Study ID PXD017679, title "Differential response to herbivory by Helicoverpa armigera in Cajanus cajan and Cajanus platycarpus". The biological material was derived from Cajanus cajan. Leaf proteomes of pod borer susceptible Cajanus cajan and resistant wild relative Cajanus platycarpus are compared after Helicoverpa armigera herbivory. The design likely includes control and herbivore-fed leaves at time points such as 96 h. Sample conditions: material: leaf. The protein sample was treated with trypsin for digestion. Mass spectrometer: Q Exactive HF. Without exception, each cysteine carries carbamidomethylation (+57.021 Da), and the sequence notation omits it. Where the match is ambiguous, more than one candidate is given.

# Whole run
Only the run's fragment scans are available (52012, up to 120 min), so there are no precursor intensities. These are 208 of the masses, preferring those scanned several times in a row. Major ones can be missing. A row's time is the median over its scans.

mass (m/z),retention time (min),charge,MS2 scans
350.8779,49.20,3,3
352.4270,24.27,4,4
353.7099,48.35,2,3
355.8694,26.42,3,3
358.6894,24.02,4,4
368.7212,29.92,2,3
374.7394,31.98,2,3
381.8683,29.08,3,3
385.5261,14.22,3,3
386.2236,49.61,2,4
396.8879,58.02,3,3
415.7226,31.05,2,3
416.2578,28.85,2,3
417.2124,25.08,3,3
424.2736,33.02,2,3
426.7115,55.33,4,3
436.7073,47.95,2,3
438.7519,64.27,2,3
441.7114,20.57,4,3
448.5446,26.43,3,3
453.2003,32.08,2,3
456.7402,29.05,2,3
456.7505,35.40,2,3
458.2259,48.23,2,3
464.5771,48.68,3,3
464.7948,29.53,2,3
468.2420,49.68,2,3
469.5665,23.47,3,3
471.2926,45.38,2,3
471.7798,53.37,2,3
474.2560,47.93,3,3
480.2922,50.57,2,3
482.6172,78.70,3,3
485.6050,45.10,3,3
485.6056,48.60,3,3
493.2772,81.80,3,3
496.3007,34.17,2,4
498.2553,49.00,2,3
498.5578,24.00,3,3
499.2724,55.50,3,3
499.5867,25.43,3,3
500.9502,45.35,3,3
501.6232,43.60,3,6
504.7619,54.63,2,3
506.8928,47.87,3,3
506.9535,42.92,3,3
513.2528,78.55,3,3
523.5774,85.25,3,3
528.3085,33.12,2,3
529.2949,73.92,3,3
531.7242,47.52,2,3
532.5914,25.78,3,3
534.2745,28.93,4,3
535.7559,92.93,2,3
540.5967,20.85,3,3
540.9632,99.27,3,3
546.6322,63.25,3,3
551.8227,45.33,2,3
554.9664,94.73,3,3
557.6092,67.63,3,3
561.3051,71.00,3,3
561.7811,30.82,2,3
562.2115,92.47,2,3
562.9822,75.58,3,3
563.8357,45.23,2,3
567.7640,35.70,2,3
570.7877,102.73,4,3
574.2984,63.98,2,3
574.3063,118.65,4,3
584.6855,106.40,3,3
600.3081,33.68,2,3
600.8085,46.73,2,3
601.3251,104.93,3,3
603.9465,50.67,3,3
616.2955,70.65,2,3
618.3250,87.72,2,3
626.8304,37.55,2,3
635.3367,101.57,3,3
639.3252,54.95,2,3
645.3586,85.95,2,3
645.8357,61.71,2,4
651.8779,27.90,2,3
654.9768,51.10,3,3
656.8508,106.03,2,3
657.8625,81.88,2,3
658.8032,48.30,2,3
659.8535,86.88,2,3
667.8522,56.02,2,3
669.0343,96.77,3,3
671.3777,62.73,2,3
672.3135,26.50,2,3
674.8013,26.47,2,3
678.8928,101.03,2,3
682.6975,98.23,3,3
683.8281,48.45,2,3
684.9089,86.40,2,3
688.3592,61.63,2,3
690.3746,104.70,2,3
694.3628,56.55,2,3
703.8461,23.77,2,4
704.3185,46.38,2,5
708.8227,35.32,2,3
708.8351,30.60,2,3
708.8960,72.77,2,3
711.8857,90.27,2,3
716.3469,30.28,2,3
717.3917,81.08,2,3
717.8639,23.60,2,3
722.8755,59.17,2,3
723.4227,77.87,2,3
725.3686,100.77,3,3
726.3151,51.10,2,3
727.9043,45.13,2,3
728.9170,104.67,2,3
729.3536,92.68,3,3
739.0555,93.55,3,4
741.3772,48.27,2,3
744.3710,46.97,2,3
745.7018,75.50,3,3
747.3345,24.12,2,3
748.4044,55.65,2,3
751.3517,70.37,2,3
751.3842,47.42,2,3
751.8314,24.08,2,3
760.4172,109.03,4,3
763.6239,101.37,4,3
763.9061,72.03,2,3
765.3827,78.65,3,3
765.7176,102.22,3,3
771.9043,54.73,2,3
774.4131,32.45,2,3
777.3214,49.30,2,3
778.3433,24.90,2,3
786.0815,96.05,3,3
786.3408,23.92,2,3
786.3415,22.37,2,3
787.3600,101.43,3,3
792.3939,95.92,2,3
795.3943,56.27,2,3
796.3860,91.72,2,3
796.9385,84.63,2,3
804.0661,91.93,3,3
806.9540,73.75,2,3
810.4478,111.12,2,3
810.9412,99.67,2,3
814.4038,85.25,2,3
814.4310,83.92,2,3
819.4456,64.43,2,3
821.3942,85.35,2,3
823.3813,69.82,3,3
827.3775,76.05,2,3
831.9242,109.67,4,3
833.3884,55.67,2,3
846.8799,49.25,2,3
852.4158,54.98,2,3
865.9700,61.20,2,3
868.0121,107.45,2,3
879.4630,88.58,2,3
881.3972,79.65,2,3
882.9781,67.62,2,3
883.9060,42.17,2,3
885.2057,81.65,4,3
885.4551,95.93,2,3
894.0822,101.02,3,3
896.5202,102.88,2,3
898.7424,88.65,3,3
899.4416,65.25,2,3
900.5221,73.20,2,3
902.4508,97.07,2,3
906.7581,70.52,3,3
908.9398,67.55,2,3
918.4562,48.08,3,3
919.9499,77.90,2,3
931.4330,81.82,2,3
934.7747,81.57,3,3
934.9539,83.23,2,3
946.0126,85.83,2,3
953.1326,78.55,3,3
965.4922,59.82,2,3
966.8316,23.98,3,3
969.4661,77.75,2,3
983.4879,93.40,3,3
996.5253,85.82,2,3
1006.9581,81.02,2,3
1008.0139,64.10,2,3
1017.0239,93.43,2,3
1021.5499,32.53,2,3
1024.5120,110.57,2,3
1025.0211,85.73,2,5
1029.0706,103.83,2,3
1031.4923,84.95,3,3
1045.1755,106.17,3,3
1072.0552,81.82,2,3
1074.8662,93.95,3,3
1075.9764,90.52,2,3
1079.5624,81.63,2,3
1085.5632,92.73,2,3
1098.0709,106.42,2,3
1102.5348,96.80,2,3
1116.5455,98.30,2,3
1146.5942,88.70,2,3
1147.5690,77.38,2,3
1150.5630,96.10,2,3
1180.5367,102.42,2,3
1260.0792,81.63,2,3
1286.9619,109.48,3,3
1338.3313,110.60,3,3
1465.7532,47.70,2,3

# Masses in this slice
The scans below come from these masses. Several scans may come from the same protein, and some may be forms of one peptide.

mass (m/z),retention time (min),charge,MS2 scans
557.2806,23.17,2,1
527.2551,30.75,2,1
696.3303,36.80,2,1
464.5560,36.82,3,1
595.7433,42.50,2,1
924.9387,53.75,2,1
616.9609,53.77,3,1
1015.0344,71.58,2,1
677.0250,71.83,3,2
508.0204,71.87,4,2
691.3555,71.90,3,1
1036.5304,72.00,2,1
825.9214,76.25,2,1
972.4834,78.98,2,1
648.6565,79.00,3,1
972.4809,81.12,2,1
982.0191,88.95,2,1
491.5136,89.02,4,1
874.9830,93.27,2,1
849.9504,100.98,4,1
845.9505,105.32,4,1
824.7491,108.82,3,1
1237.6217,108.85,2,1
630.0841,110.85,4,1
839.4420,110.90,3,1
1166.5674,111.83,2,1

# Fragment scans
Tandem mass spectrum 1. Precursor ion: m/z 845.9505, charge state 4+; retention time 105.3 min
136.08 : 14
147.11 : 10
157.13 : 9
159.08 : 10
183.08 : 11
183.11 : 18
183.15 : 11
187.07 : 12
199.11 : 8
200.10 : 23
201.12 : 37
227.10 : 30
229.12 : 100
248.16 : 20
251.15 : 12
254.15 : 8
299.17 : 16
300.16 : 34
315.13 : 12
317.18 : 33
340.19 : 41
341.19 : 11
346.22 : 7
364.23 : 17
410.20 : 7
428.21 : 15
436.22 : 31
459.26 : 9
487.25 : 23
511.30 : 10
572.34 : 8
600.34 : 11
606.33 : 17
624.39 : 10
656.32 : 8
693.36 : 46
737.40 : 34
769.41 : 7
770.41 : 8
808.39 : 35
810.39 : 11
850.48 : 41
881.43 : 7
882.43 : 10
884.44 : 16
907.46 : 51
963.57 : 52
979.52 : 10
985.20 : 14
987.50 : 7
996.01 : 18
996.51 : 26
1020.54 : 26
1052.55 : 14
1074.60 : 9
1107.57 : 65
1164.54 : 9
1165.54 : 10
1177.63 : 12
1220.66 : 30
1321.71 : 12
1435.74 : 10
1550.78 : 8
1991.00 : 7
Likeliest peptide: LDAQPELFIHIIPDKTNNTLSIVDSGIGMTK
Conf.: almost certain
Other possibilities: none
Source protein: Heat shock cognate protein 80 (KK1_028443, A0A151S4L4)
Fragment matches:
229.12  b2
1107.57  y11
907.46  y9
693.36  y7
340.19  int(PEL)
201.12  a2
808.39  y8
300.16  b3
737.40  int(PELFIH)
436.22  y4
227.10  int(PE)
1220.66  y12
996.51  y19++ M+1
1020.54  y10
200.10  int(AQ)
487.25  int(PELF)
248.16  y2
996.01  y19++
364.23  int(IHI)
606.33  y6
428.21  b4
1052.55  y20++
985.20  y27+++
251.15  int(IH)
1321.71  y13
315.13  int(DAQ)
187.07  int(DA)
1177.63  y22++
600.34  int(PELFI)
159.08  int(DA-CO)
511.30  int(LFIH)
1435.74  y14
147.11  y1
199.11  int(PE-CO)
987.50  y19-NH3++
410.20  b4-H2O
1991.00  y19

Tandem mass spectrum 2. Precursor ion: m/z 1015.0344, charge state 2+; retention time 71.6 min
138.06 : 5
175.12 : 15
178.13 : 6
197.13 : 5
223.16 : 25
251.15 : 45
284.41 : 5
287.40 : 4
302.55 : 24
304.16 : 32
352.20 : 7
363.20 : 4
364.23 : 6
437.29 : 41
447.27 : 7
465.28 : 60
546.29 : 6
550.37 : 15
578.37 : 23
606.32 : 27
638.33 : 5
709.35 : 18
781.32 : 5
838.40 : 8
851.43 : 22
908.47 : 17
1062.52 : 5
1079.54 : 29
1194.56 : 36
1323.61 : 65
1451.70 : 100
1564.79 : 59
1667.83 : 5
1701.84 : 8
Likeliest peptide: ITLHLKEDQLEYLEER
Conf.: almost certain
Other possibilities: none
Source protein: Heat shock cognate protein 80 (KK1_028443, A0A151S4L4)
Fragment matches:
1451.70  y11
1323.61  y10
465.28  b4
1564.79  y12
251.15  int(LH)
437.29  a4
1194.56  y9
304.16  y2
1079.54  y8
223.16  int(LH-CO)
578.37  b5
851.43  y13++
709.35  y5
550.37  a5
175.12  y1
1701.84  y13
838.40  y6
447.27  b4-H2O
352.20  int(TLH)
546.29  y4
364.23  int(LHL)
197.13  b2-H2O

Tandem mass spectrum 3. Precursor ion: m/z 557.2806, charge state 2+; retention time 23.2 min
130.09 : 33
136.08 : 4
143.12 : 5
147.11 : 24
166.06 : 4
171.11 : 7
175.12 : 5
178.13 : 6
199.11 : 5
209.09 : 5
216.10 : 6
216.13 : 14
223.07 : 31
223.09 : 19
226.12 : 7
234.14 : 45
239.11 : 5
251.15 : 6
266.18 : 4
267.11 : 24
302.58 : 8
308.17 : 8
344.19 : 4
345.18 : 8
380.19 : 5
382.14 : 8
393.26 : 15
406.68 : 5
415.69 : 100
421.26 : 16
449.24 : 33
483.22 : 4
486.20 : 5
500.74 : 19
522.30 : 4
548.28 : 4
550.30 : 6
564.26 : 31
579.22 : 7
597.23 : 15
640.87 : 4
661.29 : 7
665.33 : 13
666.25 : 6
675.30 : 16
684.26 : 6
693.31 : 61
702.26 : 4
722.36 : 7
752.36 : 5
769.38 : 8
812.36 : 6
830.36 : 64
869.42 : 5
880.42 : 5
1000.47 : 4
Likeliest peptide: LGIHEDSQSK
Conf.: almost certain
Other possibilities: none
Source protein: Heat shock cognate protein 80 (KK1_028443, A0A151S4L4)
Fragment matches:
415.69  y7++
830.36  y7
693.31  y6
234.14  y2
449.24  y4
130.09  y1-NH3
564.26  y5
267.11  int(HE)
147.11  y1
500.74  y9++
675.30  y6-H2O
421.26  b4
393.26  a4
216.13  y2-H2O
665.33  b6
345.18  y3-NH3
382.14  int(HED)
308.17  int(GIH)
171.11  b2
251.15  int(IH)
550.30  b5
812.36  y7-H2O
216.10  int(SQ)
752.36  b7
406.68  y7-H2O++
239.11  int(HE-CO)
143.12  a2
880.42  b8
380.19  int(IHE)
1000.47  y9
548.28  parent-H2O++
344.19  y3-H2O
266.18  b3-H2O

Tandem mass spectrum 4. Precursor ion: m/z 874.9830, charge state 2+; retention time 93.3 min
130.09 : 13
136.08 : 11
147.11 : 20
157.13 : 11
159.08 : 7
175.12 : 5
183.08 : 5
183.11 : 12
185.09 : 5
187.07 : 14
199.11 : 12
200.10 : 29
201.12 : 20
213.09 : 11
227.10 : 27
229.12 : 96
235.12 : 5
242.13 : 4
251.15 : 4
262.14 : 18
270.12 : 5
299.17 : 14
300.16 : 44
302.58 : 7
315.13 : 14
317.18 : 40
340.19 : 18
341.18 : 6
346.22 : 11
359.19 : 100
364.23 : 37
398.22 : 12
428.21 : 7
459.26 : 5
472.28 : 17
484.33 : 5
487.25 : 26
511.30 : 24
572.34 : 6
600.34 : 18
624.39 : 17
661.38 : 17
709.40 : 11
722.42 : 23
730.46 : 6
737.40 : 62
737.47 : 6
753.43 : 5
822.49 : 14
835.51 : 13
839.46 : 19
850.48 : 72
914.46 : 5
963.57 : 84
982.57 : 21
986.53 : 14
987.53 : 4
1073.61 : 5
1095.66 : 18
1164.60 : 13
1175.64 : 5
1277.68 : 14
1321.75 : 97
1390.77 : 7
Against scan 1, the neutral mass is about 1631.82 Da lighter. Recurring here: scan 1's b2, b3, b4 and y1.
Likeliest peptide: LDAQPELFIHIIPDK
Conf.: almost certain
Other possibilities: none
Source protein: Heat shock cognate protein 80 (KK1_028443, A0A151S4L4)
Fragment matches:
359.19  y3
1321.75  y11
229.12  b2
737.40  int(PELFIH)
300.16  b3
364.23  int(IHI)
200.10  int(AQ)
227.10  int(PE)
487.25  int(PELF)
511.30  int(LFIH)
722.42  y6
982.57  y8
147.11  y1
201.12  a2
600.34  int(PELFI)
340.19  int(PEL)
1095.66  y9
262.14  y2
661.38  y11++
472.28  y4
315.13  int(DAQ)
187.07  int(DA)
130.09  y1-NH3
835.51  y7
1164.60  b10
199.11  int(PE-CO)
398.22  int(FIH)
213.09  int(PD)
1390.77  b12
428.21  b4
159.08  int(DA-CO)
341.18  y3-H2O
914.46  b8
185.09  int(PD-CO)
251.15  int(IH)

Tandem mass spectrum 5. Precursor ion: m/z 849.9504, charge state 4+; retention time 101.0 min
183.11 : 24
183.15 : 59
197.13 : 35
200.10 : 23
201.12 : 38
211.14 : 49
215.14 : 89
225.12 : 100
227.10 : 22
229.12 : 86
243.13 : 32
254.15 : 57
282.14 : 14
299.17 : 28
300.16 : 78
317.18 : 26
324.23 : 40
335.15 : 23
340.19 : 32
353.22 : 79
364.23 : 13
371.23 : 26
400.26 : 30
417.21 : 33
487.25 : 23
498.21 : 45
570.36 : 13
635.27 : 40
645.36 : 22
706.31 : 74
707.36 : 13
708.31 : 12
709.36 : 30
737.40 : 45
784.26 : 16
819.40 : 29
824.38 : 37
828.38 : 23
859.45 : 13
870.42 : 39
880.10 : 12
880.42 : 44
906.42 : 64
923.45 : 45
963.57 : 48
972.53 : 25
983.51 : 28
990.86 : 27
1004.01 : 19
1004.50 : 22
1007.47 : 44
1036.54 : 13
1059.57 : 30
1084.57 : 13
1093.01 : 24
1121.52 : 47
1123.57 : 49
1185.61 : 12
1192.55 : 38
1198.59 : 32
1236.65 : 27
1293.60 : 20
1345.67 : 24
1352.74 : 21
Against scan 1, this peptide measures about 16.00 Da heavier. Shared peaks include that scan's b2 and b3. Moved by the same mass: that scan's y7 to 709.36, y8 to 824.38, y9 to 923.45, y10 to 1036.54, y11 to 1123.57.
Likeliest peptide: LDAQPELFIHIIPDKTNNTLSIVDSGIGM[+15.9949]TK
Conf.: highly likely
Other possibilities: none
Source protein: Heat shock cognate protein 80 (KK1_028443, A0A151S4L4)
Fragment matches:
229.12  b2
300.16  b3
906.42  y9-NH3
1123.57  y11
923.45  y9
737.40  int(PELFIH)
324.23  int(IIP)
201.12  a2
824.38  y8
340.19  int(PEL)
709.36  y7
1059.57  y11-CH4SO
1236.65  y12
972.53  y10-CH4SO
487.25  int(PELF)
645.36  y7-CH4SO
1004.01  y19++
282.14  b3-H2O
364.23  int(IHI)
859.45  y9-CH4SO
1036.54  y10
1185.61  y22++

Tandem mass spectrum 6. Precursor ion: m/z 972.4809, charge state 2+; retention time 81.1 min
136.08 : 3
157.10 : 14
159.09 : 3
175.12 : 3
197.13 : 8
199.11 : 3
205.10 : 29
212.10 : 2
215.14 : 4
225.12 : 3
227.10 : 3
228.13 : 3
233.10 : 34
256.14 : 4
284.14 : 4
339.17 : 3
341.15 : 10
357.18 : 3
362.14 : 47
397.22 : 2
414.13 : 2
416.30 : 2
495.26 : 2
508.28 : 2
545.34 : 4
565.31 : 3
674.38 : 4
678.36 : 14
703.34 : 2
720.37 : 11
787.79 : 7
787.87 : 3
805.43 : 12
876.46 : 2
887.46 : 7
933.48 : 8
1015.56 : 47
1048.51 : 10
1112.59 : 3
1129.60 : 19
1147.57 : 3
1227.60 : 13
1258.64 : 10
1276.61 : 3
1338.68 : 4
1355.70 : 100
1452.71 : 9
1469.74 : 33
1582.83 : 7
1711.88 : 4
Likeliest peptide: TMEINPENPIMEELRK
Conf.: almost certain
Other possibilities: none
Source protein: Heat shock cognate protein 80 (KK1_028443, A0A151S4L4)
Fragment matches:
1355.70  y11
1015.56  y8
362.14  b3
233.10  b2
1469.74  y12
205.10  a2
1129.60  y9
678.36  y11++
805.43  y6
1258.64  y10
341.15  int(NPE)
1452.71  y12-NH3
1582.83  y13
674.38  y5
545.34  y4
1338.68  y11-NH3
1711.88  y14
339.17  int(EIN-H2O)
357.18  int(EIN)
227.10  int(PE)
1112.59  y9-NH3
199.11  int(PE-CO)
228.13  int(IN)
565.31  y9++
508.28  y8++
416.30  y3
212.10  int(NP)
Likely interfering peptide: GVNPWIEVDGGVGPANAYK (2+, m/z 971.99): b2 157.10, y4 495.26, y7 720.37, y9 876.46, y10 933.48, y11 1048.51, y12 1147.57, y13 1276.61

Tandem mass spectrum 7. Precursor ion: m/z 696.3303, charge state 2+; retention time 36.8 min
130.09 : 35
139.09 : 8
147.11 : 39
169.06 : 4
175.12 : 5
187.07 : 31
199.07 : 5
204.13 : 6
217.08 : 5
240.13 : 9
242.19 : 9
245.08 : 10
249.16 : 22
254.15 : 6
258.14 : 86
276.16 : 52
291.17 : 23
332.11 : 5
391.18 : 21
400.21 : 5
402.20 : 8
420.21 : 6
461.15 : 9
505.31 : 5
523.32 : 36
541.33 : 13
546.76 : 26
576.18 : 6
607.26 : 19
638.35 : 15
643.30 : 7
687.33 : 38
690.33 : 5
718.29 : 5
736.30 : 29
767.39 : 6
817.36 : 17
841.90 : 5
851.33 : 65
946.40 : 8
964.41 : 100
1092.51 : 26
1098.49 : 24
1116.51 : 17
Likeliest peptide: EGLKLDESEDEK
Conf.: almost certain
Other possibilities: none
Source protein: Heat shock cognate protein 80 (KK1_028443, A0A151S4L4)
Fragment matches:
964.41  y8
258.14  y2-H2O
851.33  y7
276.16  y2
147.11  y1
687.33  parent-H2O++
523.32  b5-H2O
130.09  y1-NH3
187.07  b2
736.30  y6
546.76  y9++
1092.51  y9
1098.49  b10-H2O
391.18  y3
607.26  y5
1116.51  b10
638.35  b6-H2O
541.33  b5
245.08  int(DE)
242.19  int(LK)
461.15  int(DESE)
946.40  y8-H2O
767.39  b7-H2O
332.11  int(DES)
718.29  y6-H2O
217.08  int(ES)
199.07  int(ES-H2O)
169.06  b2-H2O

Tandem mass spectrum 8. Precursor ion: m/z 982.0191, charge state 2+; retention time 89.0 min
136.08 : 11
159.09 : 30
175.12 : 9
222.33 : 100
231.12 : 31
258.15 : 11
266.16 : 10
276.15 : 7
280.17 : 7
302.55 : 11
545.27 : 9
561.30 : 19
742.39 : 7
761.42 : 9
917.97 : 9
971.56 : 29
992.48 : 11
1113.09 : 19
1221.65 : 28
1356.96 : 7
Likeliest peptide: KHSEFISYPISLWVEK
Conf.: almost certain
Other possibilities: none
Source protein: Heat shock cognate protein 80 (KK1_028443, A0A151S4L4)
Fragment matches:
159.09  W immonium
971.56  y8
1221.65  y10
561.30  y4
136.08  Y immonium
992.48  b8
258.15  y2-H2O
266.16  b2
761.42  y6
917.97  y15++
545.27  b9++
742.39  b6
276.15  y2

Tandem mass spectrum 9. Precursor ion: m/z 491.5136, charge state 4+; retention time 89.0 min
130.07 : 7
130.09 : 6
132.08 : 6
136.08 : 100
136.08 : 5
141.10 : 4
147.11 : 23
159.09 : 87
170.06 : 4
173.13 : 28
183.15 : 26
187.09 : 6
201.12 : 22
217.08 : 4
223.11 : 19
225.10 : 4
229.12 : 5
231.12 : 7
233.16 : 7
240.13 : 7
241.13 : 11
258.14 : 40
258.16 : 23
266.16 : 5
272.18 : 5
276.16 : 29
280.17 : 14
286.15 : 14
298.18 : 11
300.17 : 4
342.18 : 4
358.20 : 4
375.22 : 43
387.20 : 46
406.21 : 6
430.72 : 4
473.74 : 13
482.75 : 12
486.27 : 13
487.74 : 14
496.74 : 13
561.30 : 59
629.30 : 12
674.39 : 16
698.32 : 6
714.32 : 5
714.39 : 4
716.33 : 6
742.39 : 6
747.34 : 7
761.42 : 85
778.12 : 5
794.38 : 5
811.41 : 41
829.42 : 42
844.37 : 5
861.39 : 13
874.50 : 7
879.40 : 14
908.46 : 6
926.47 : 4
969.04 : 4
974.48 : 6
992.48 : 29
Same neutral mass as scan 8, at another charge and at about the same time. Recurring here: that scan's b2, b6, b8, y2, y4 and y6.
Likeliest peptide: KHSEFISYPISLWVEK
Conf.: almost certain
Other possibilities: none
Source protein: Heat shock cognate protein 80 (KK1_028443, A0A151S4L4)
Fragment matches:
136.08  Y immonium
159.09  W immonium
761.42  y6
561.30  y4
387.20  int(SLW)
375.22  y3
829.42  b7
811.41  b7-H2O
258.14  y2-H2O
276.16  y2
992.48  b8
173.13  int(IS-CO)
258.16  int(WV-CO)
147.11  y1
201.12  int(IS)
674.39  y5
286.15  int(WV)
280.17  int(PIS-H2O)
487.74  b8-H2O++
486.27  int(SLWV)
496.74  b8++
629.30  b5
298.18  int(PIS)
874.50  y7
130.09  y1-NH3
742.39  b6
406.21  b7-H2O++
974.48  b8-H2O
229.12  int(VE)
266.16  b2
272.18  int(LW-CO)
300.17  int(LW)
217.08  int(SE)
225.10  int(HS)
714.39  a6
358.20  y3-NH3

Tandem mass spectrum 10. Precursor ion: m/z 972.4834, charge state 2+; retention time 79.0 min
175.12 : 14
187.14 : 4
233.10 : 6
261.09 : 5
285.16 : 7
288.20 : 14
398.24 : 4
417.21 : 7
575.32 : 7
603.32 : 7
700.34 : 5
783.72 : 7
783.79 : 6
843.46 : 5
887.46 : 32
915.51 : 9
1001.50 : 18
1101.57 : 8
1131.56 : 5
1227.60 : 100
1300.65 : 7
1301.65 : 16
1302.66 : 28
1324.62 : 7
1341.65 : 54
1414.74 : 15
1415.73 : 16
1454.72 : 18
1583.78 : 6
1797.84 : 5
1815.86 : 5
Likeliest peptide: KTMEINPENPIMEELR
Conf.: almost certain
Other possibilities: none
Source protein: Heat shock cognate protein 80 (KK1_028443, A0A151S4L4)
Fragment matches:
1227.60  y10
1341.65  y11
887.46  y7
1454.72  y12
1001.50  y8
175.12  y1
288.20  y2
603.32  b5
1324.62  y11-NH3
575.32  a5
233.10  int(TM)
1583.78  y13
261.09  int(ME)
700.34  b6-NH3
1815.86  y15
1797.84  y15-H2O

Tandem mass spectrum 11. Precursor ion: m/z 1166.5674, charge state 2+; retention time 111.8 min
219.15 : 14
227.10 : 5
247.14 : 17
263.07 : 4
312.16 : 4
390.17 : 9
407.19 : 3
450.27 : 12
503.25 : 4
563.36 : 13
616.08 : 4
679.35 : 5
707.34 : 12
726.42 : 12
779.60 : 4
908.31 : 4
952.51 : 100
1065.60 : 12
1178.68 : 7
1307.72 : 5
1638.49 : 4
Likeliest peptide: VFIM[+15.9949]DNCEELIPEYLGFVK
Conf.: highly likely
Other possibilities: none
Source protein: Heat shock cognate protein 80 (KK1_028443, A0A151S4L4)
Fragment matches:
952.51  y8
247.14  b2
219.15  a2
563.36  y5
707.34  int(PEYLGF)
726.42  y6
450.27  y4
1065.60  y9
390.17  int(PEY)
1178.68  y10
227.10  int(PE)
1307.72  y11
263.07  int(M[+15.9949]D)
503.25  int(IPEY)

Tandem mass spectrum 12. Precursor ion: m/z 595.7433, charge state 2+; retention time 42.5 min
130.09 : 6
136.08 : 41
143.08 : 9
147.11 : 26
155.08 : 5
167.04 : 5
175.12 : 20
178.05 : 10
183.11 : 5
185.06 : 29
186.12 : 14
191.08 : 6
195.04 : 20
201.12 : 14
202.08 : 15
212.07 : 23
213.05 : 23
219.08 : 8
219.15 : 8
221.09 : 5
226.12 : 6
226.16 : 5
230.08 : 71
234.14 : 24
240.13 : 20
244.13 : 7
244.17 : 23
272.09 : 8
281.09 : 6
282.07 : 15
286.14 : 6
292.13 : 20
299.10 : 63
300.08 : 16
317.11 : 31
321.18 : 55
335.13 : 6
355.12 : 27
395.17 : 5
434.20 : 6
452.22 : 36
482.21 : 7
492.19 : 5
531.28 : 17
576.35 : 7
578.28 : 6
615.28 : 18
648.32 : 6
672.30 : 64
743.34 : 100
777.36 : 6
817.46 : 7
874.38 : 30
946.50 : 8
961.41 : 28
Likeliest peptide: DNSMAGYMSSK
Conf.: almost certain
Other possibilities: none
Source protein: Heat shock cognate protein 80 (KK1_028443, A0A151S4L4)
Fragment matches:
743.34  y7
230.08  b2
672.30  y6
299.10  b3-H2O
321.18  y3
136.08  Y immonium
452.22  y4
317.11  b3
874.38  y8
961.41  y9
147.11  y1
234.14  y2
213.05  b2-NH3
212.07  b2-H2O
292.13  int(AGY)
615.28  y5
300.08  b3-NH3
202.08  a2
219.08  int(SM)
130.09  y1-NH3
191.08  int(SM-CO)
434.20  y4-H2O
221.09  int(GY)

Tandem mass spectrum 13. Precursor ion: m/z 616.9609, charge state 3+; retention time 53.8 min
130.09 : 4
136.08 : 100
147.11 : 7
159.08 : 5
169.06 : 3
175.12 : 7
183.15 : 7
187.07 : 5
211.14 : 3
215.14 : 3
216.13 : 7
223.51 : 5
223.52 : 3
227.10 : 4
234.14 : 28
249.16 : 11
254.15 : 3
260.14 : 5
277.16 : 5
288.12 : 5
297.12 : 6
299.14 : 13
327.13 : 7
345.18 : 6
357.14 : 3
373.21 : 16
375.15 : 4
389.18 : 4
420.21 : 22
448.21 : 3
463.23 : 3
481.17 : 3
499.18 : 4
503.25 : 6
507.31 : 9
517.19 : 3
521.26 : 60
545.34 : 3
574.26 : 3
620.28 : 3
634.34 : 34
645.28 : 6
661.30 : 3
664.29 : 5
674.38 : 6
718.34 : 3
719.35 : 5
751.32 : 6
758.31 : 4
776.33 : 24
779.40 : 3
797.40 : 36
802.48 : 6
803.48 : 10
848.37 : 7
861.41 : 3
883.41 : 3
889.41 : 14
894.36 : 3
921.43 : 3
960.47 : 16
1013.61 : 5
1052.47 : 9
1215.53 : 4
Likeliest peptide: MKEGQSDIYYITGESK
Conf.: almost certain
Other possibilities: none
Source protein: Heat shock cognate protein 80 (KK1_028443, A0A151S4L4)
Fragment matches:
136.08  Y immonium
521.26  y5
797.40  y7
634.34  y6
234.14  y2
776.33  b7
420.21  y4
960.47  y8
889.41  b8
299.14  int(YY-CO)
249.16  int(IY-CO)
1052.47  b9
147.11  y1
327.13  int(YY)
216.13  y2-H2O
503.25  y5-H2O
345.18  y3-H2O
260.14  b2
288.12  int(TGE)
187.07  int(EG)
277.16  int(IY)
159.08  int(TG)
130.09  y1-NH3
375.15  int(TGES)
758.31  b7-H2O
1215.53  b10
389.18  b3
574.26  b5
661.30  b6
215.14  int(IT)
169.06  int(EG-H2O)
779.40  y7-H2O
861.41  a8

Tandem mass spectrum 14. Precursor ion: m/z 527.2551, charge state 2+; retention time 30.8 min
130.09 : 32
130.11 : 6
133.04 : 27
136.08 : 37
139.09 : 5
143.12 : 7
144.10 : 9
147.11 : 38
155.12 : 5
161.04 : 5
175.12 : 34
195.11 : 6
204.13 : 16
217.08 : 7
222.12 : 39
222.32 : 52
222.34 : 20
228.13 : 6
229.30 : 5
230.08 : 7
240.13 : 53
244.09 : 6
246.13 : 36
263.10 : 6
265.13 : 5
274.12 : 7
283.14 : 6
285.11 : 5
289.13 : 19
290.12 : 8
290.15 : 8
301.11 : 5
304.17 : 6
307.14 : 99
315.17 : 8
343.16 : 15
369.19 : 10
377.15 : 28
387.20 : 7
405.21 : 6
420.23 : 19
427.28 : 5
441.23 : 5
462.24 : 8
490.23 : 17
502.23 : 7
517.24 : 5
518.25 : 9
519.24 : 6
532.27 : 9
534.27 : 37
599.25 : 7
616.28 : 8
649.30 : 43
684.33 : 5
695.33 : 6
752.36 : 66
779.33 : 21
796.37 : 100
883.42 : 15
Likeliest peptide: EKFDNLCK
Conf.: almost certain
Other possibilities: none
Source protein: Heat shock cognate protein 80 (KK1_028443, A0A151S4L4)
Fragment matches:
796.37  y6
307.14  y2
240.13  b2-H2O
649.30  y5
147.11  y1
534.27  y4
246.13  int(LC-CO)
130.09  y1-NH3
377.15  int(FDN)
133.04  C(cam) immonium
289.13  y2-H2O
420.23  y3
490.23  int(FDNL)
343.16  int(DNL)
518.25  parent-H2O++
616.28  b5-H2O
290.12  y2-NH3
230.08  int(DN)
274.12  int(LC)
387.20  b3-H2O
502.23  b4-H2O
228.13  int(NL)
263.10  int(FD)
405.21  b3
517.24  y4-NH3

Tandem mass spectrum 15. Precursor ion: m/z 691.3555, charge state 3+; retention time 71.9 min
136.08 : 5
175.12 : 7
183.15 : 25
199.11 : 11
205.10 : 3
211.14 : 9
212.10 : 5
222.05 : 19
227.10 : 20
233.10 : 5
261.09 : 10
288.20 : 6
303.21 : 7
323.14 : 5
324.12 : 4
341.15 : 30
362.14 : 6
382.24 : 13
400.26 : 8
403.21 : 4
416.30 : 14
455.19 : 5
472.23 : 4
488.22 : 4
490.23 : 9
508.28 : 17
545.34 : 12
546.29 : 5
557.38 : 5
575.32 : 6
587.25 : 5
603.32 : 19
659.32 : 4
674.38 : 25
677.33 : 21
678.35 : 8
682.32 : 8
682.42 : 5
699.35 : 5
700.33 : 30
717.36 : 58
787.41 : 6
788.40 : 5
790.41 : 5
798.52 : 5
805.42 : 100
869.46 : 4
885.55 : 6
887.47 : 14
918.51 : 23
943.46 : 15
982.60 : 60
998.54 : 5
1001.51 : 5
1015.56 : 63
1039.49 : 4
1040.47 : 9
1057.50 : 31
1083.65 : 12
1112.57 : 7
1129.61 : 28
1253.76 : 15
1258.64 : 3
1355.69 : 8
Compared with scan 10, this peptide measures about 128.09 Da heavier. Recurring here: scan 10's b5. Shifted by that mass: that scan's y1 to 303.21 (y2 here), y2 to 416.30 (y3 here), y7 to 1015.56 (y8 here), y8 to 1129.61 (y9 here), y10 to 1355.69 (y11 here).
Likeliest peptide: KTMEINPENPIMEELRK
Conf.: almost certain
Other possibilities: none
Source protein: Heat shock cognate protein 80 (KK1_028443, A0A151S4L4)
Fragment matches:
805.42  y6
1015.56  y8
717.36  b6
1057.50  b9
700.33  b6-NH3
341.15  int(NPE)
1129.61  y9
674.38  y5
183.15  int(PI-CO)
918.51  y7
227.10  int(PE)
603.32  b5
508.28  y8++
943.46  b8
416.30  y3
545.34  y4
199.11  int(PE-CO)
261.09  int(ME)
211.14  int(PI)
1040.47  b9-NH3
490.23  b4
678.35  y11++
1355.69  y11
682.32  int(PENPIM)
1112.57  y9-NH3
303.21  y2
362.14  int(TME)
575.32  a5
787.41  y6-H2O
788.40  y6-NH3
455.19  int(NPEN)
323.14  int(NPE-H2O)
212.10  int(NP)
233.10  int(TM)
699.35  b6-H2O
998.54  y8-NH3
472.23  b8++
1039.49  b9-H2O
403.21  y6++
488.22  int(MEIN)
205.10  int(TM-CO)
1258.64  y10

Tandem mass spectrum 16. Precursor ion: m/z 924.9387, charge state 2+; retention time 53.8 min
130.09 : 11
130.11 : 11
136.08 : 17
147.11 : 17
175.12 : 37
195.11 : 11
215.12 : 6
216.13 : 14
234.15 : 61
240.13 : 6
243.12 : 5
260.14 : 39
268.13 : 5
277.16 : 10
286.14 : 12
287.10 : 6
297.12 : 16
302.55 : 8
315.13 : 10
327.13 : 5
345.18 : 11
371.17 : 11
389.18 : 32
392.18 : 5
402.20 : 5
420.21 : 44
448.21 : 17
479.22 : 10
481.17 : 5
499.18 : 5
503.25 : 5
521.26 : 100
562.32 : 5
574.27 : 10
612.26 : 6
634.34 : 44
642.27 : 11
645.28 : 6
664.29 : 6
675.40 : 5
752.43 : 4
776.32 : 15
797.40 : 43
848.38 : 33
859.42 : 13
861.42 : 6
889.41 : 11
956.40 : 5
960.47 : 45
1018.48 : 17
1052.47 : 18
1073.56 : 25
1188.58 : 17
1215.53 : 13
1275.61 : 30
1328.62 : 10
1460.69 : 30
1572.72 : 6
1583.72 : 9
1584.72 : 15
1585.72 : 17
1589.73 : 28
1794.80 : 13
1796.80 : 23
Same neutral mass as scan 13, at another charge and at about the same time. Recurring here: that scan's b10, y1, y2, y4, y5, y6, y7 and y8.
Likeliest peptide: MKEGQSDIYYITGESK
Conf.: almost certain
Other possibilities: none
Source protein: Heat shock cognate protein 80 (KK1_028443, A0A151S4L4)
Fragment matches:
521.26  y5
234.15  y2
960.47  y8
420.21  y4
634.34  y6
797.40  y7
260.14  b2
389.18  b3
1275.61  y11
1460.69  y13
1589.73  y14
1073.56  y9
1052.47  b9
1188.58  y10
136.08  Y immonium
147.11  y1
297.12  int(EGQ-H2O)
776.32  b7
216.13  y2-H2O
859.42  y15++
1215.53  b10
371.17  b3-H2O
130.09  y1-NH3
889.41  b8
345.18  y3-H2O
574.27  b5
479.22  int(SDIY)
277.16  int(IY)
1328.62  b11
315.13  int(EGQ)
1572.72  y14-NH3
861.42  a8
327.13  int(YY)
503.25  y5-H2O
392.18  int(DIY)
402.20  y4-H2O
243.12  b2-NH3

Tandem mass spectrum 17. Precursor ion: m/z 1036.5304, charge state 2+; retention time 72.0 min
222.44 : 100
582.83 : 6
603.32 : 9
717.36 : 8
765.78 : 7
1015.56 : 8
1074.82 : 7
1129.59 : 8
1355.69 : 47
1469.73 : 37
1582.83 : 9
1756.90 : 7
Same neutral mass as scan 15, at another charge and at about the same time. Recurring here: that scan's b5, b6, y8, y9 and y11.
Likeliest peptide: KTMEINPENPIMEELRK
Conf.: highly likely
Other possibilities: none
Source protein: Heat shock cognate protein 80 (KK1_028443, A0A151S4L4)
Fragment matches:
1355.69  y11
1469.73  y12
603.32  b5
1582.83  y13
1015.56  y8
717.36  b6
1129.59  y9

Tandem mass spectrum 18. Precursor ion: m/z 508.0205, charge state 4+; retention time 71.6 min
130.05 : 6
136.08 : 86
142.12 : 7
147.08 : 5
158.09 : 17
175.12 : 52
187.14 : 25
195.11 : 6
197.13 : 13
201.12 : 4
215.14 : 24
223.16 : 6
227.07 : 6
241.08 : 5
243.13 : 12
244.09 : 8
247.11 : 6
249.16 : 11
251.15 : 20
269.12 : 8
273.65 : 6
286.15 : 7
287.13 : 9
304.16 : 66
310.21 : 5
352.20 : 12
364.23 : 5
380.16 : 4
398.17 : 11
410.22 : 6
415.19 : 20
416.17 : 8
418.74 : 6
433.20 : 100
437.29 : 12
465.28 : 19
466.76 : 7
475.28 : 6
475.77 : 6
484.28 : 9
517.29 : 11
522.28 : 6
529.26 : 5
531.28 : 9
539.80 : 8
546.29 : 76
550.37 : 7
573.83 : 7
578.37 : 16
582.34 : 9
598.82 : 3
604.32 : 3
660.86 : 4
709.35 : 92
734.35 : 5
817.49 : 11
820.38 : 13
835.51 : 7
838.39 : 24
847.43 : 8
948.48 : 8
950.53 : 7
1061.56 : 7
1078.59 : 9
Same neutral mass as scan 2, in a different charge state and at about the same time. Recurring here: scan 2's b4, b5, y1, y2, y4, y5 and y6.
Likeliest peptide: ITLHLKEDQLEYLEER
Conf.: almost certain
Other possibilities: none
Source protein: Heat shock cognate protein 80 (KK1_028443, A0A151S4L4)
Fragment matches:
433.20  y3
709.35  y5
136.08  Y immonium
546.29  y4
304.16  y2
175.12  y1
187.14  a2
215.14  b2
838.39  y6
415.19  y3-H2O
251.15  int(LH)
465.28  b4
158.09  y1-NH3
578.37  b5
197.13  b2-H2O
820.38  y6-H2O
352.20  int(TLH)
243.13  int(LE)
437.29  a4
817.49  b7-H2O
1078.59  b9
287.13  y2-NH3
531.28  b9-NH3++
539.80  b9++
416.17  y3-NH3
244.09  int(DQ)
1061.56  b9-NH3
286.15  y2-H2O
950.53  b8
550.37  a5
835.51  b7
466.76  b8-H2O++
273.65  y4++
475.77  b8++
223.16  int(LH-CO)
364.23  int(LHL)
310.21  b3-H2O
529.26  y4-NH3
660.86  b11++

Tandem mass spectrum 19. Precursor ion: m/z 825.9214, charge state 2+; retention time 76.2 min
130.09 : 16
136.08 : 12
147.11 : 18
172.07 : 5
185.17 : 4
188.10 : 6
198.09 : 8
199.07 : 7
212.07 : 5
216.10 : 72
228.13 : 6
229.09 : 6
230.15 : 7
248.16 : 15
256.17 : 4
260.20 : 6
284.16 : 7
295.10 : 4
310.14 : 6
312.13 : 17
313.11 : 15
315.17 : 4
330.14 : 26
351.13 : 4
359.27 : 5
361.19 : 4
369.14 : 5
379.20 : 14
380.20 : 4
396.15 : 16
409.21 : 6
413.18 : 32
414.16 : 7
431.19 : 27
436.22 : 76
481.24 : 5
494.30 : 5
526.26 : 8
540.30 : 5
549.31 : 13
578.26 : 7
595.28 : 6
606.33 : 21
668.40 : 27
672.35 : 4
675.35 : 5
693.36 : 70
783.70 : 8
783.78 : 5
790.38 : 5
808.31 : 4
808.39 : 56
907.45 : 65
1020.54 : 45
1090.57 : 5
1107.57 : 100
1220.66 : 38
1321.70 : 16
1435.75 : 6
Relative to scan 1, the neutral mass is about 1729.94 Da lighter. The peaks in common include scan 1's y7, y8, y9, y10, y11, y12, y13 and y14.
Likeliest peptide: TNNTLSIVDSGIGMTK
Conf.: almost certain
Other possibilities: none
Source protein: Heat shock cognate protein 80 (KK1_028443, A0A151S4L4)
Fragment matches:
1107.57  y11
436.22  y4
216.10  b2
693.36  y7
907.45  y9
808.39  y8
1020.54  y10
1220.66  y12
413.18  b4-H2O
431.19  b4
330.14  b3
606.33  y6
147.11  y1
312.13  b3-H2O
1321.70  y13
130.09  y1-NH3
313.11  b3-NH3
248.16  y2
379.20  y3
549.31  y5
526.26  b5-H2O
198.09  b2-H2O
414.16  b4-NH3
199.07  b2-NH3
230.15  y2-H2O
188.10  a2
229.09  int(NN)
228.13  int(GIG)
1435.75  y14
790.38  y8-H2O
675.35  y7-H2O
315.17  int(SGIG)
361.19  y3-H2O

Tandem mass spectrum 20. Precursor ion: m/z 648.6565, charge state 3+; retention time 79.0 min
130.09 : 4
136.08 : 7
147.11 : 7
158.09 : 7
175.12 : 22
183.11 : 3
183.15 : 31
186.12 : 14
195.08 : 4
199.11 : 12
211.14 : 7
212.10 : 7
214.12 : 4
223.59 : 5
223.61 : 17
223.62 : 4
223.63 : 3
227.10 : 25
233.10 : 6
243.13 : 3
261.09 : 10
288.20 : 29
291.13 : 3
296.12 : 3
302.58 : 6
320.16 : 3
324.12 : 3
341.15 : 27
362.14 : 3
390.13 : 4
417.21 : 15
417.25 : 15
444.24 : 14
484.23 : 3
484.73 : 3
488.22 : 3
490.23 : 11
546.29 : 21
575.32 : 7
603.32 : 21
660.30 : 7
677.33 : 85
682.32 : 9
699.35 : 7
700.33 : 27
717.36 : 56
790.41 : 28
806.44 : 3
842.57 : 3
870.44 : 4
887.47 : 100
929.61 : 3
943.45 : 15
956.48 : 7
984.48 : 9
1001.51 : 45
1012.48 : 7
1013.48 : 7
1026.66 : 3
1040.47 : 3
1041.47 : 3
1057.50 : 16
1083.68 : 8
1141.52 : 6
Same neutral mass as scan 10, at another charge and at about the same time. Shared peaks include that scan's b5, y1, y2, y7 and y8.
Likeliest peptide: KTMEINPENPIMEELR
Conf.: almost certain
Other possibilities: none
Source protein: Heat shock cognate protein 80 (KK1_028443, A0A151S4L4)
Fragment matches:
887.47  y7
677.33  y5
717.36  b6
1001.51  y8
183.15  int(PI-CO)
288.20  y2
790.41  y6
700.33  b6-NH3
341.15  int(NPE)
227.10  int(PE)
175.12  y1
603.32  b5
546.29  y4
1057.50  b9
417.25  y3
943.45  b8
444.24  y7++
199.11  int(PE-CO)
490.23  b4
261.09  int(ME)
984.48  y8-NH3
682.32  int(PENPIM)
212.10  int(NP)
211.14  int(PI)
575.32  a5
699.35  b6-H2O
158.09  y1-NH3
660.30  y5-NH3
233.10  int(TM)
390.13  int(MEE)
870.44  y7-NH3
1041.47  b9-NH3 M+1
1040.47  b9-NH3
362.14  int(TME)
488.22  int(MEIN)
243.13  int(EI)

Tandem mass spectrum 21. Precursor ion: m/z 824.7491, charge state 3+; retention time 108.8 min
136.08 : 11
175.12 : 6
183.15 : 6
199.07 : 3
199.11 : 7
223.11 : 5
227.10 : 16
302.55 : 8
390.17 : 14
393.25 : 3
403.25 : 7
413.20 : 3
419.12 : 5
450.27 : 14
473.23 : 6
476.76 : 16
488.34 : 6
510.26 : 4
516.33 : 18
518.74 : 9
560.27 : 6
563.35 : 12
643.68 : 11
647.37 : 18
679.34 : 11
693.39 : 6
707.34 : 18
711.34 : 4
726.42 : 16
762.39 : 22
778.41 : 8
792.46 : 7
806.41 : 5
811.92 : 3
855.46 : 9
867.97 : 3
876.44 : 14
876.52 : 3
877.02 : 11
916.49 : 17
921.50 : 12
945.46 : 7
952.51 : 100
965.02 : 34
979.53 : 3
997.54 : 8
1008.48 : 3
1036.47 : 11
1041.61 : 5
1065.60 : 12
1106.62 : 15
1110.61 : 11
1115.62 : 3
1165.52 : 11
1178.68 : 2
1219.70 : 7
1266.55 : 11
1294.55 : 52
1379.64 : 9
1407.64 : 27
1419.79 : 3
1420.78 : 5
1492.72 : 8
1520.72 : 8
Against scan 11, this peptide measures about 140.11 Da heavier. Shared peaks include that scan's y4, y5, y6, y8, y9 and y10.
Likeliest peptide: RVFIMDNCEELIPEYLGFVK
Conf.: almost certain
Other possibilities: none
Source protein: Heat shock cognate protein 80 (KK1_028443, A0A151S4L4)
Fragment matches:
952.51  y8
1294.55  b10
1407.64  b11
762.39  b6
647.37  b5
516.33  b4
707.34  int(PEYLGF)
726.42  y6
227.10  int(PE)
476.76  y8++
390.17  int(PEY)
876.44  b7
450.27  y4
1065.60  y9
563.35  y5
1165.52  b9
136.08  Y immonium
1036.47  b8
1379.64  a11
518.74  b8++
855.46  y7
1520.72  b12
1492.72  a12
199.11  int(PE-CO)
403.25  b3
560.27  int(PEYLG)
488.34  a4
419.12  int(CEE)
393.25  y3
1008.48  a8
1178.68  y10

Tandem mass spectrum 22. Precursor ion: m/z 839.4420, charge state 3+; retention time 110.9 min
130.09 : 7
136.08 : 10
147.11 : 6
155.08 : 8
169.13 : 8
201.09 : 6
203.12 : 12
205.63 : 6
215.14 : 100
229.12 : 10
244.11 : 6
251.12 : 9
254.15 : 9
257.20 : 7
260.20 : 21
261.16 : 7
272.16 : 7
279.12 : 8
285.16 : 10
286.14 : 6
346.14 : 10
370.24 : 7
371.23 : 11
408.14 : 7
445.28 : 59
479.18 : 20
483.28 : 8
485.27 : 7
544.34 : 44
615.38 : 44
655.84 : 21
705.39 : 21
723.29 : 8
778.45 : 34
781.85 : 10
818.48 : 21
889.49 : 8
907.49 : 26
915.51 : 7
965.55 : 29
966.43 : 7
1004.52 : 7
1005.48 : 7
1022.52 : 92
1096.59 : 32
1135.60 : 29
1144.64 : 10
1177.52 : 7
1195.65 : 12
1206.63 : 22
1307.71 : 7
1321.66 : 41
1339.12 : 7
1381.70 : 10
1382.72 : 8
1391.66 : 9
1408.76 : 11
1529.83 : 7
Likeliest peptide: KKGYEVLFMVDAIDEYAVGQLK
Conf.: almost certain
Other possibilities: none
Source protein: Heat shock cognate protein 80 (KK1_028443, A0A151S4L4)
Fragment matches:
1022.52  y9
445.28  y4
544.34  y5
615.38  y6
1321.66  y12
778.45  y7
1096.59  b9
965.55  b8
1135.60  y10
907.49  y8
1206.63  y11
260.20  y2
705.39  b6
655.84  b11++
818.48  b7
479.18  int(DEYA)
1195.65  b10
371.23  y3-NH3
229.12  int(EV)
285.16  int(VGQ)
346.14  int(MVD)
136.08  Y immonium
251.12  int(FM-CO)
483.28  b8++
889.49  y8-H2O
279.12  int(FM)
408.14  int(DEY)
1005.48  y9-NH3
257.20  b2
261.16  int(LF)
370.24  y3-H2O
130.09  y1-NH3
286.14  int(VDA)
147.11  y1

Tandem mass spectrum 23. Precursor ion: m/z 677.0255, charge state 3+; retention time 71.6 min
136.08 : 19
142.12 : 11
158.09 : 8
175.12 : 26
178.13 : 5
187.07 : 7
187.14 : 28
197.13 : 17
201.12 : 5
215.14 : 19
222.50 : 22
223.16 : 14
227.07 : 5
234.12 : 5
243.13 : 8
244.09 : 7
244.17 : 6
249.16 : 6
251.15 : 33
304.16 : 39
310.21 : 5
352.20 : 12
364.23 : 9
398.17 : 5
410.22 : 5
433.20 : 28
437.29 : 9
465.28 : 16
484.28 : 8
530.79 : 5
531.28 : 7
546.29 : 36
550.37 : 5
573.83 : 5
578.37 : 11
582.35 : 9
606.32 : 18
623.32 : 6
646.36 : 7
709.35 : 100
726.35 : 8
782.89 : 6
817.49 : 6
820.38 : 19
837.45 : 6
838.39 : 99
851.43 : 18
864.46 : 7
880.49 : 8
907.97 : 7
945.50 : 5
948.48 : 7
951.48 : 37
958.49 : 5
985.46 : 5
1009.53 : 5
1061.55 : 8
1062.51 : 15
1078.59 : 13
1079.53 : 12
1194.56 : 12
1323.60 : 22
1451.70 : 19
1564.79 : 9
Same neutral mass as scan 2, at another charge and at about the same time. Shared peaks include that scan's y5, y6, y8, y9, y10, y11, y12 and y13++.
Likeliest peptide: ITLHLKEDQLEYLEER
Conf.: almost certain
Other possibilities: none
Source protein: Heat shock cognate protein 80 (KK1_028443, A0A151S4L4)
Fragment matches:
709.35  y5
838.39  y6
304.16  y2
951.48  y7
546.29  y4
251.15  int(LH)
433.20  y3
187.14  a2
175.12  y1
1323.60  y10
1451.70  y11
136.08  Y immonium
820.38  y6-H2O
215.14  b2
851.43  y13++
197.13  b2-H2O
465.28  b4
1062.51  y8-NH3
223.16  int(LH-CO)
1078.59  b9
352.20  int(TLH)
1079.53  y8
1194.56  y9
578.37  b5
1564.79  y12
364.23  int(LHL)
437.29  a4
1061.55  b9-NH3
243.13  int(LE)
726.35  y11++
158.09  y1-NH3
244.09  int(DQ)
907.97  y14++
531.28  b9-NH3++
782.89  y12++
817.49  b7-H2O
958.49  y15++
550.37  a5
530.79  b9-H2O++
310.21  b3-H2O

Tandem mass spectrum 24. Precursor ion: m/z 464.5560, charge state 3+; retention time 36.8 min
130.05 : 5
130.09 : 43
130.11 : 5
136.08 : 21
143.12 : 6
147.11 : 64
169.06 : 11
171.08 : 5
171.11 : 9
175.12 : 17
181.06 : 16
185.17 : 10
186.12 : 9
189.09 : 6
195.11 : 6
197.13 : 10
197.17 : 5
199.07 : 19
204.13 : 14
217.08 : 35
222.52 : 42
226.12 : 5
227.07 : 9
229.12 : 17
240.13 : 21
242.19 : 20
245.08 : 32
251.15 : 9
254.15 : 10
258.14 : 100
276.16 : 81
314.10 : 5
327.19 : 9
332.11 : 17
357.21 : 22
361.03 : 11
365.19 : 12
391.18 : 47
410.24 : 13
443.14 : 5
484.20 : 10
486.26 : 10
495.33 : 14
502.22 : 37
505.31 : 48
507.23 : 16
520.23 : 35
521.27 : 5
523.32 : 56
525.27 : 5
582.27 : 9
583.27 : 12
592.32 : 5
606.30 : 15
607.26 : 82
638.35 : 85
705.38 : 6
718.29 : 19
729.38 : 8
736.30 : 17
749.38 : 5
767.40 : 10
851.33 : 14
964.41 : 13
Same neutral mass as scan 7, in a different charge state and at about the same time. Recurring here: that scan's y1, y2, y3, y5, y6, y7 and y8.
Likeliest peptide: EGLKLDESEDEK
Conf.: almost certain
Other possibilities: none
Source protein: Heat shock cognate protein 80 (KK1_028443, A0A151S4L4)
Fragment matches:
258.14  y2-H2O
638.35  b6-H2O
607.26  y5
276.16  y2
147.11  y1
523.32  b5-H2O
391.18  y3
130.09  y1-NH3
502.22  y4-H2O
520.23  y4
217.08  int(ES)
245.08  int(DE)
357.21  int(KLD)
242.19  int(LK)
718.29  y6-H2O
199.07  int(ES-H2O)
229.12  int(LD)
332.11  int(DES)
736.30  y6
851.33  y7
964.41  y8
410.24  b4-H2O
169.06  b2-H2O
767.40  b7-H2O
486.26  int(KLDE)
227.07  int(DE-H2O)
171.11  int(GL)
189.09  int(ES-CO)
143.12  int(GL-CO)
314.10  int(DES-H2O)

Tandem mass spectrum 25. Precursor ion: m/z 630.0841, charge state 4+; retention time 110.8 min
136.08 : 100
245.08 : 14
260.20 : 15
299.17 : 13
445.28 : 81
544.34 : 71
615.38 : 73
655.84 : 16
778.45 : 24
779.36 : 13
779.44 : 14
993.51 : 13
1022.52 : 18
Likeliest peptide: KKGYEVLFMVDAIDEYAVGQLK picked at isotope +1
Conf.: highly likely
Other possibilities: none
Source protein: Heat shock cognate protein 80 (KK1_028443, A0A151S4L4)
Fragment matches:
136.08  Y immonium
445.28  y4
615.38  y6
544.34  y5
778.45  y7
1022.52  y9
655.84  b11++
260.20  y2
245.08  int(DE)
299.17  int(GQL)

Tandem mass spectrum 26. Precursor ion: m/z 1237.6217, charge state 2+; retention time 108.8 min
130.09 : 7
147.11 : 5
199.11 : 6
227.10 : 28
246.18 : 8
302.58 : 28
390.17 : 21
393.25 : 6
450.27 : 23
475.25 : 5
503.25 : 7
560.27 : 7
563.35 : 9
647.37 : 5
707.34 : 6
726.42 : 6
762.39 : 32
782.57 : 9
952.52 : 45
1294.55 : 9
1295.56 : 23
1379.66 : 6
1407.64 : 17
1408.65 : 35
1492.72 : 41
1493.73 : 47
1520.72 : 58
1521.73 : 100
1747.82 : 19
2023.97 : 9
Likeliest peptide: RVFIMDNCEELIPEYLGFVK picked at isotope +2
Conf.: almost certain
Other possibilities: none
Source protein: Heat shock cognate protein 80 (KK1_028443, A0A151S4L4)
Fragment matches:
1521.73  b12 M+1
1520.72  b12
1493.73  a12 M+1
952.52  y8
1492.72  a12
1408.65  b11 M+1
762.39  b6
450.27  y4
1295.56  b10 M+1
390.17  int(PEY)
1407.64  b11
563.35  y5
1294.55  b10
246.18  y2
560.27  int(PEYLG)
503.25  int(IPEY)
130.09  y1-NH3
707.34  int(PEYLGF)
393.25  y3
726.42  y6
647.37  b5
147.11  y1

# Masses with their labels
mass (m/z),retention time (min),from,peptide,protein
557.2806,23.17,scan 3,LGIHEDSQSK,Heat shock cognate protein 80 (A0A151S4L4)
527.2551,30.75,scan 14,EKFDNLCK,Heat shock cognate protein 80 (A0A151S4L4)
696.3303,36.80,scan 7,EGLKLDESEDEK,Heat shock cognate protein 80 (A0A151S4L4)
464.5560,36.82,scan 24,EGLKLDESEDEK,Heat shock cognate protein 80 (A0A151S4L4)
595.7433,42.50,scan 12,DNSMAGYMSSK,Heat shock cognate protein 80 (A0A151S4L4)
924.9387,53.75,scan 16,MKEGQSDIYYITGESK,Heat shock cognate protein 80 (A0A151S4L4)
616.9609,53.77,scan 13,MKEGQSDIYYITGESK,Heat shock cognate protein 80 (A0A151S4L4)
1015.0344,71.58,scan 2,ITLHLKEDQLEYLEER,Heat shock cognate protein 80 (A0A151S4L4)
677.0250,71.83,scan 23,ITLHLKEDQLEYLEER,Heat shock cognate protein 80 (A0A151S4L4)
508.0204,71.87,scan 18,ITLHLKEDQLEYLEER,Heat shock cognate protein 80 (A0A151S4L4)
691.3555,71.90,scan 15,KTMEINPENPIMEELRK,Heat shock cognate protein 80 (A0A151S4L4)
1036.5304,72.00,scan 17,KTMEINPENPIMEELRK,Heat shock cognate protein 80 (A0A151S4L4)
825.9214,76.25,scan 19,TNNTLSIVDSGIGMTK,Heat shock cognate protein 80 (A0A151S4L4)
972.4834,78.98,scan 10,KTMEINPENPIMEELR,Heat shock cognate protein 80 (A0A151S4L4)
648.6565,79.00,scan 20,KTMEINPENPIMEELR,Heat shock cognate protein 80 (A0A151S4L4)
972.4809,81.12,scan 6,TMEINPENPIMEELRK,Heat shock cognate protein 80 (A0A151S4L4)
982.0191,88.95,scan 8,KHSEFISYPISLWVEK,Heat shock cognate protein 80 (A0A151S4L4)
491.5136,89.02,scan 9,KHSEFISYPISLWVEK,Heat shock cognate protein 80 (A0A151S4L4)
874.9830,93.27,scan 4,LDAQPELFIHIIPDK,Heat shock cognate protein 80 (A0A151S4L4)
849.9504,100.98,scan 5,LDAQPELFIHIIPDKTNNTLSIVDSGIGM[+15.9949]TK,Heat shock cognate protein 80 (A0A151S4L4)
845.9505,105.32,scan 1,LDAQPELFIHIIPDKTNNTLSIVDSGIGMTK,Heat shock cognate protein 80 (A0A151S4L4)
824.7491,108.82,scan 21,RVFIMDNCEELIPEYLGFVK,Heat shock cognate protein 80 (A0A151S4L4)
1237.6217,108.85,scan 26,RVFIMDNCEELIPEYLGFVK picked at isotope +2,Heat shock cognate protein 80 (A0A151S4L4)
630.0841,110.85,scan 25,KKGYEVLFMVDAIDEYAVGQLK picked at isotope +1,Heat shock cognate protein 80 (A0A151S4L4)
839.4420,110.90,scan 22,KKGYEVLFMVDAIDEYAVGQLK,Heat shock cognate protein 80 (A0A151S4L4)
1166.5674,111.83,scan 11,VFIM[+15.9949]DNCEELIPEYLGFVK,Heat shock cognate protein 80 (A0A151S4L4)

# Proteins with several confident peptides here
- Scans 1, 2, 3, 4, 5, 6, 7, 8, 9, 10, 11, 12, 13, 14, 15, 16, 17, 18, 19, 20, 21, 22, 23, 24, 25 and 26: 16 peptides of Heat shock cognate protein 80 (KK1_028443, A0A151S4L4). These scans cover residues 57-87, 174-189, 197-212, 344-363, 424-433, 461-476, 490-511, 524-535, 543-550 and 598-625 of its 707 residues.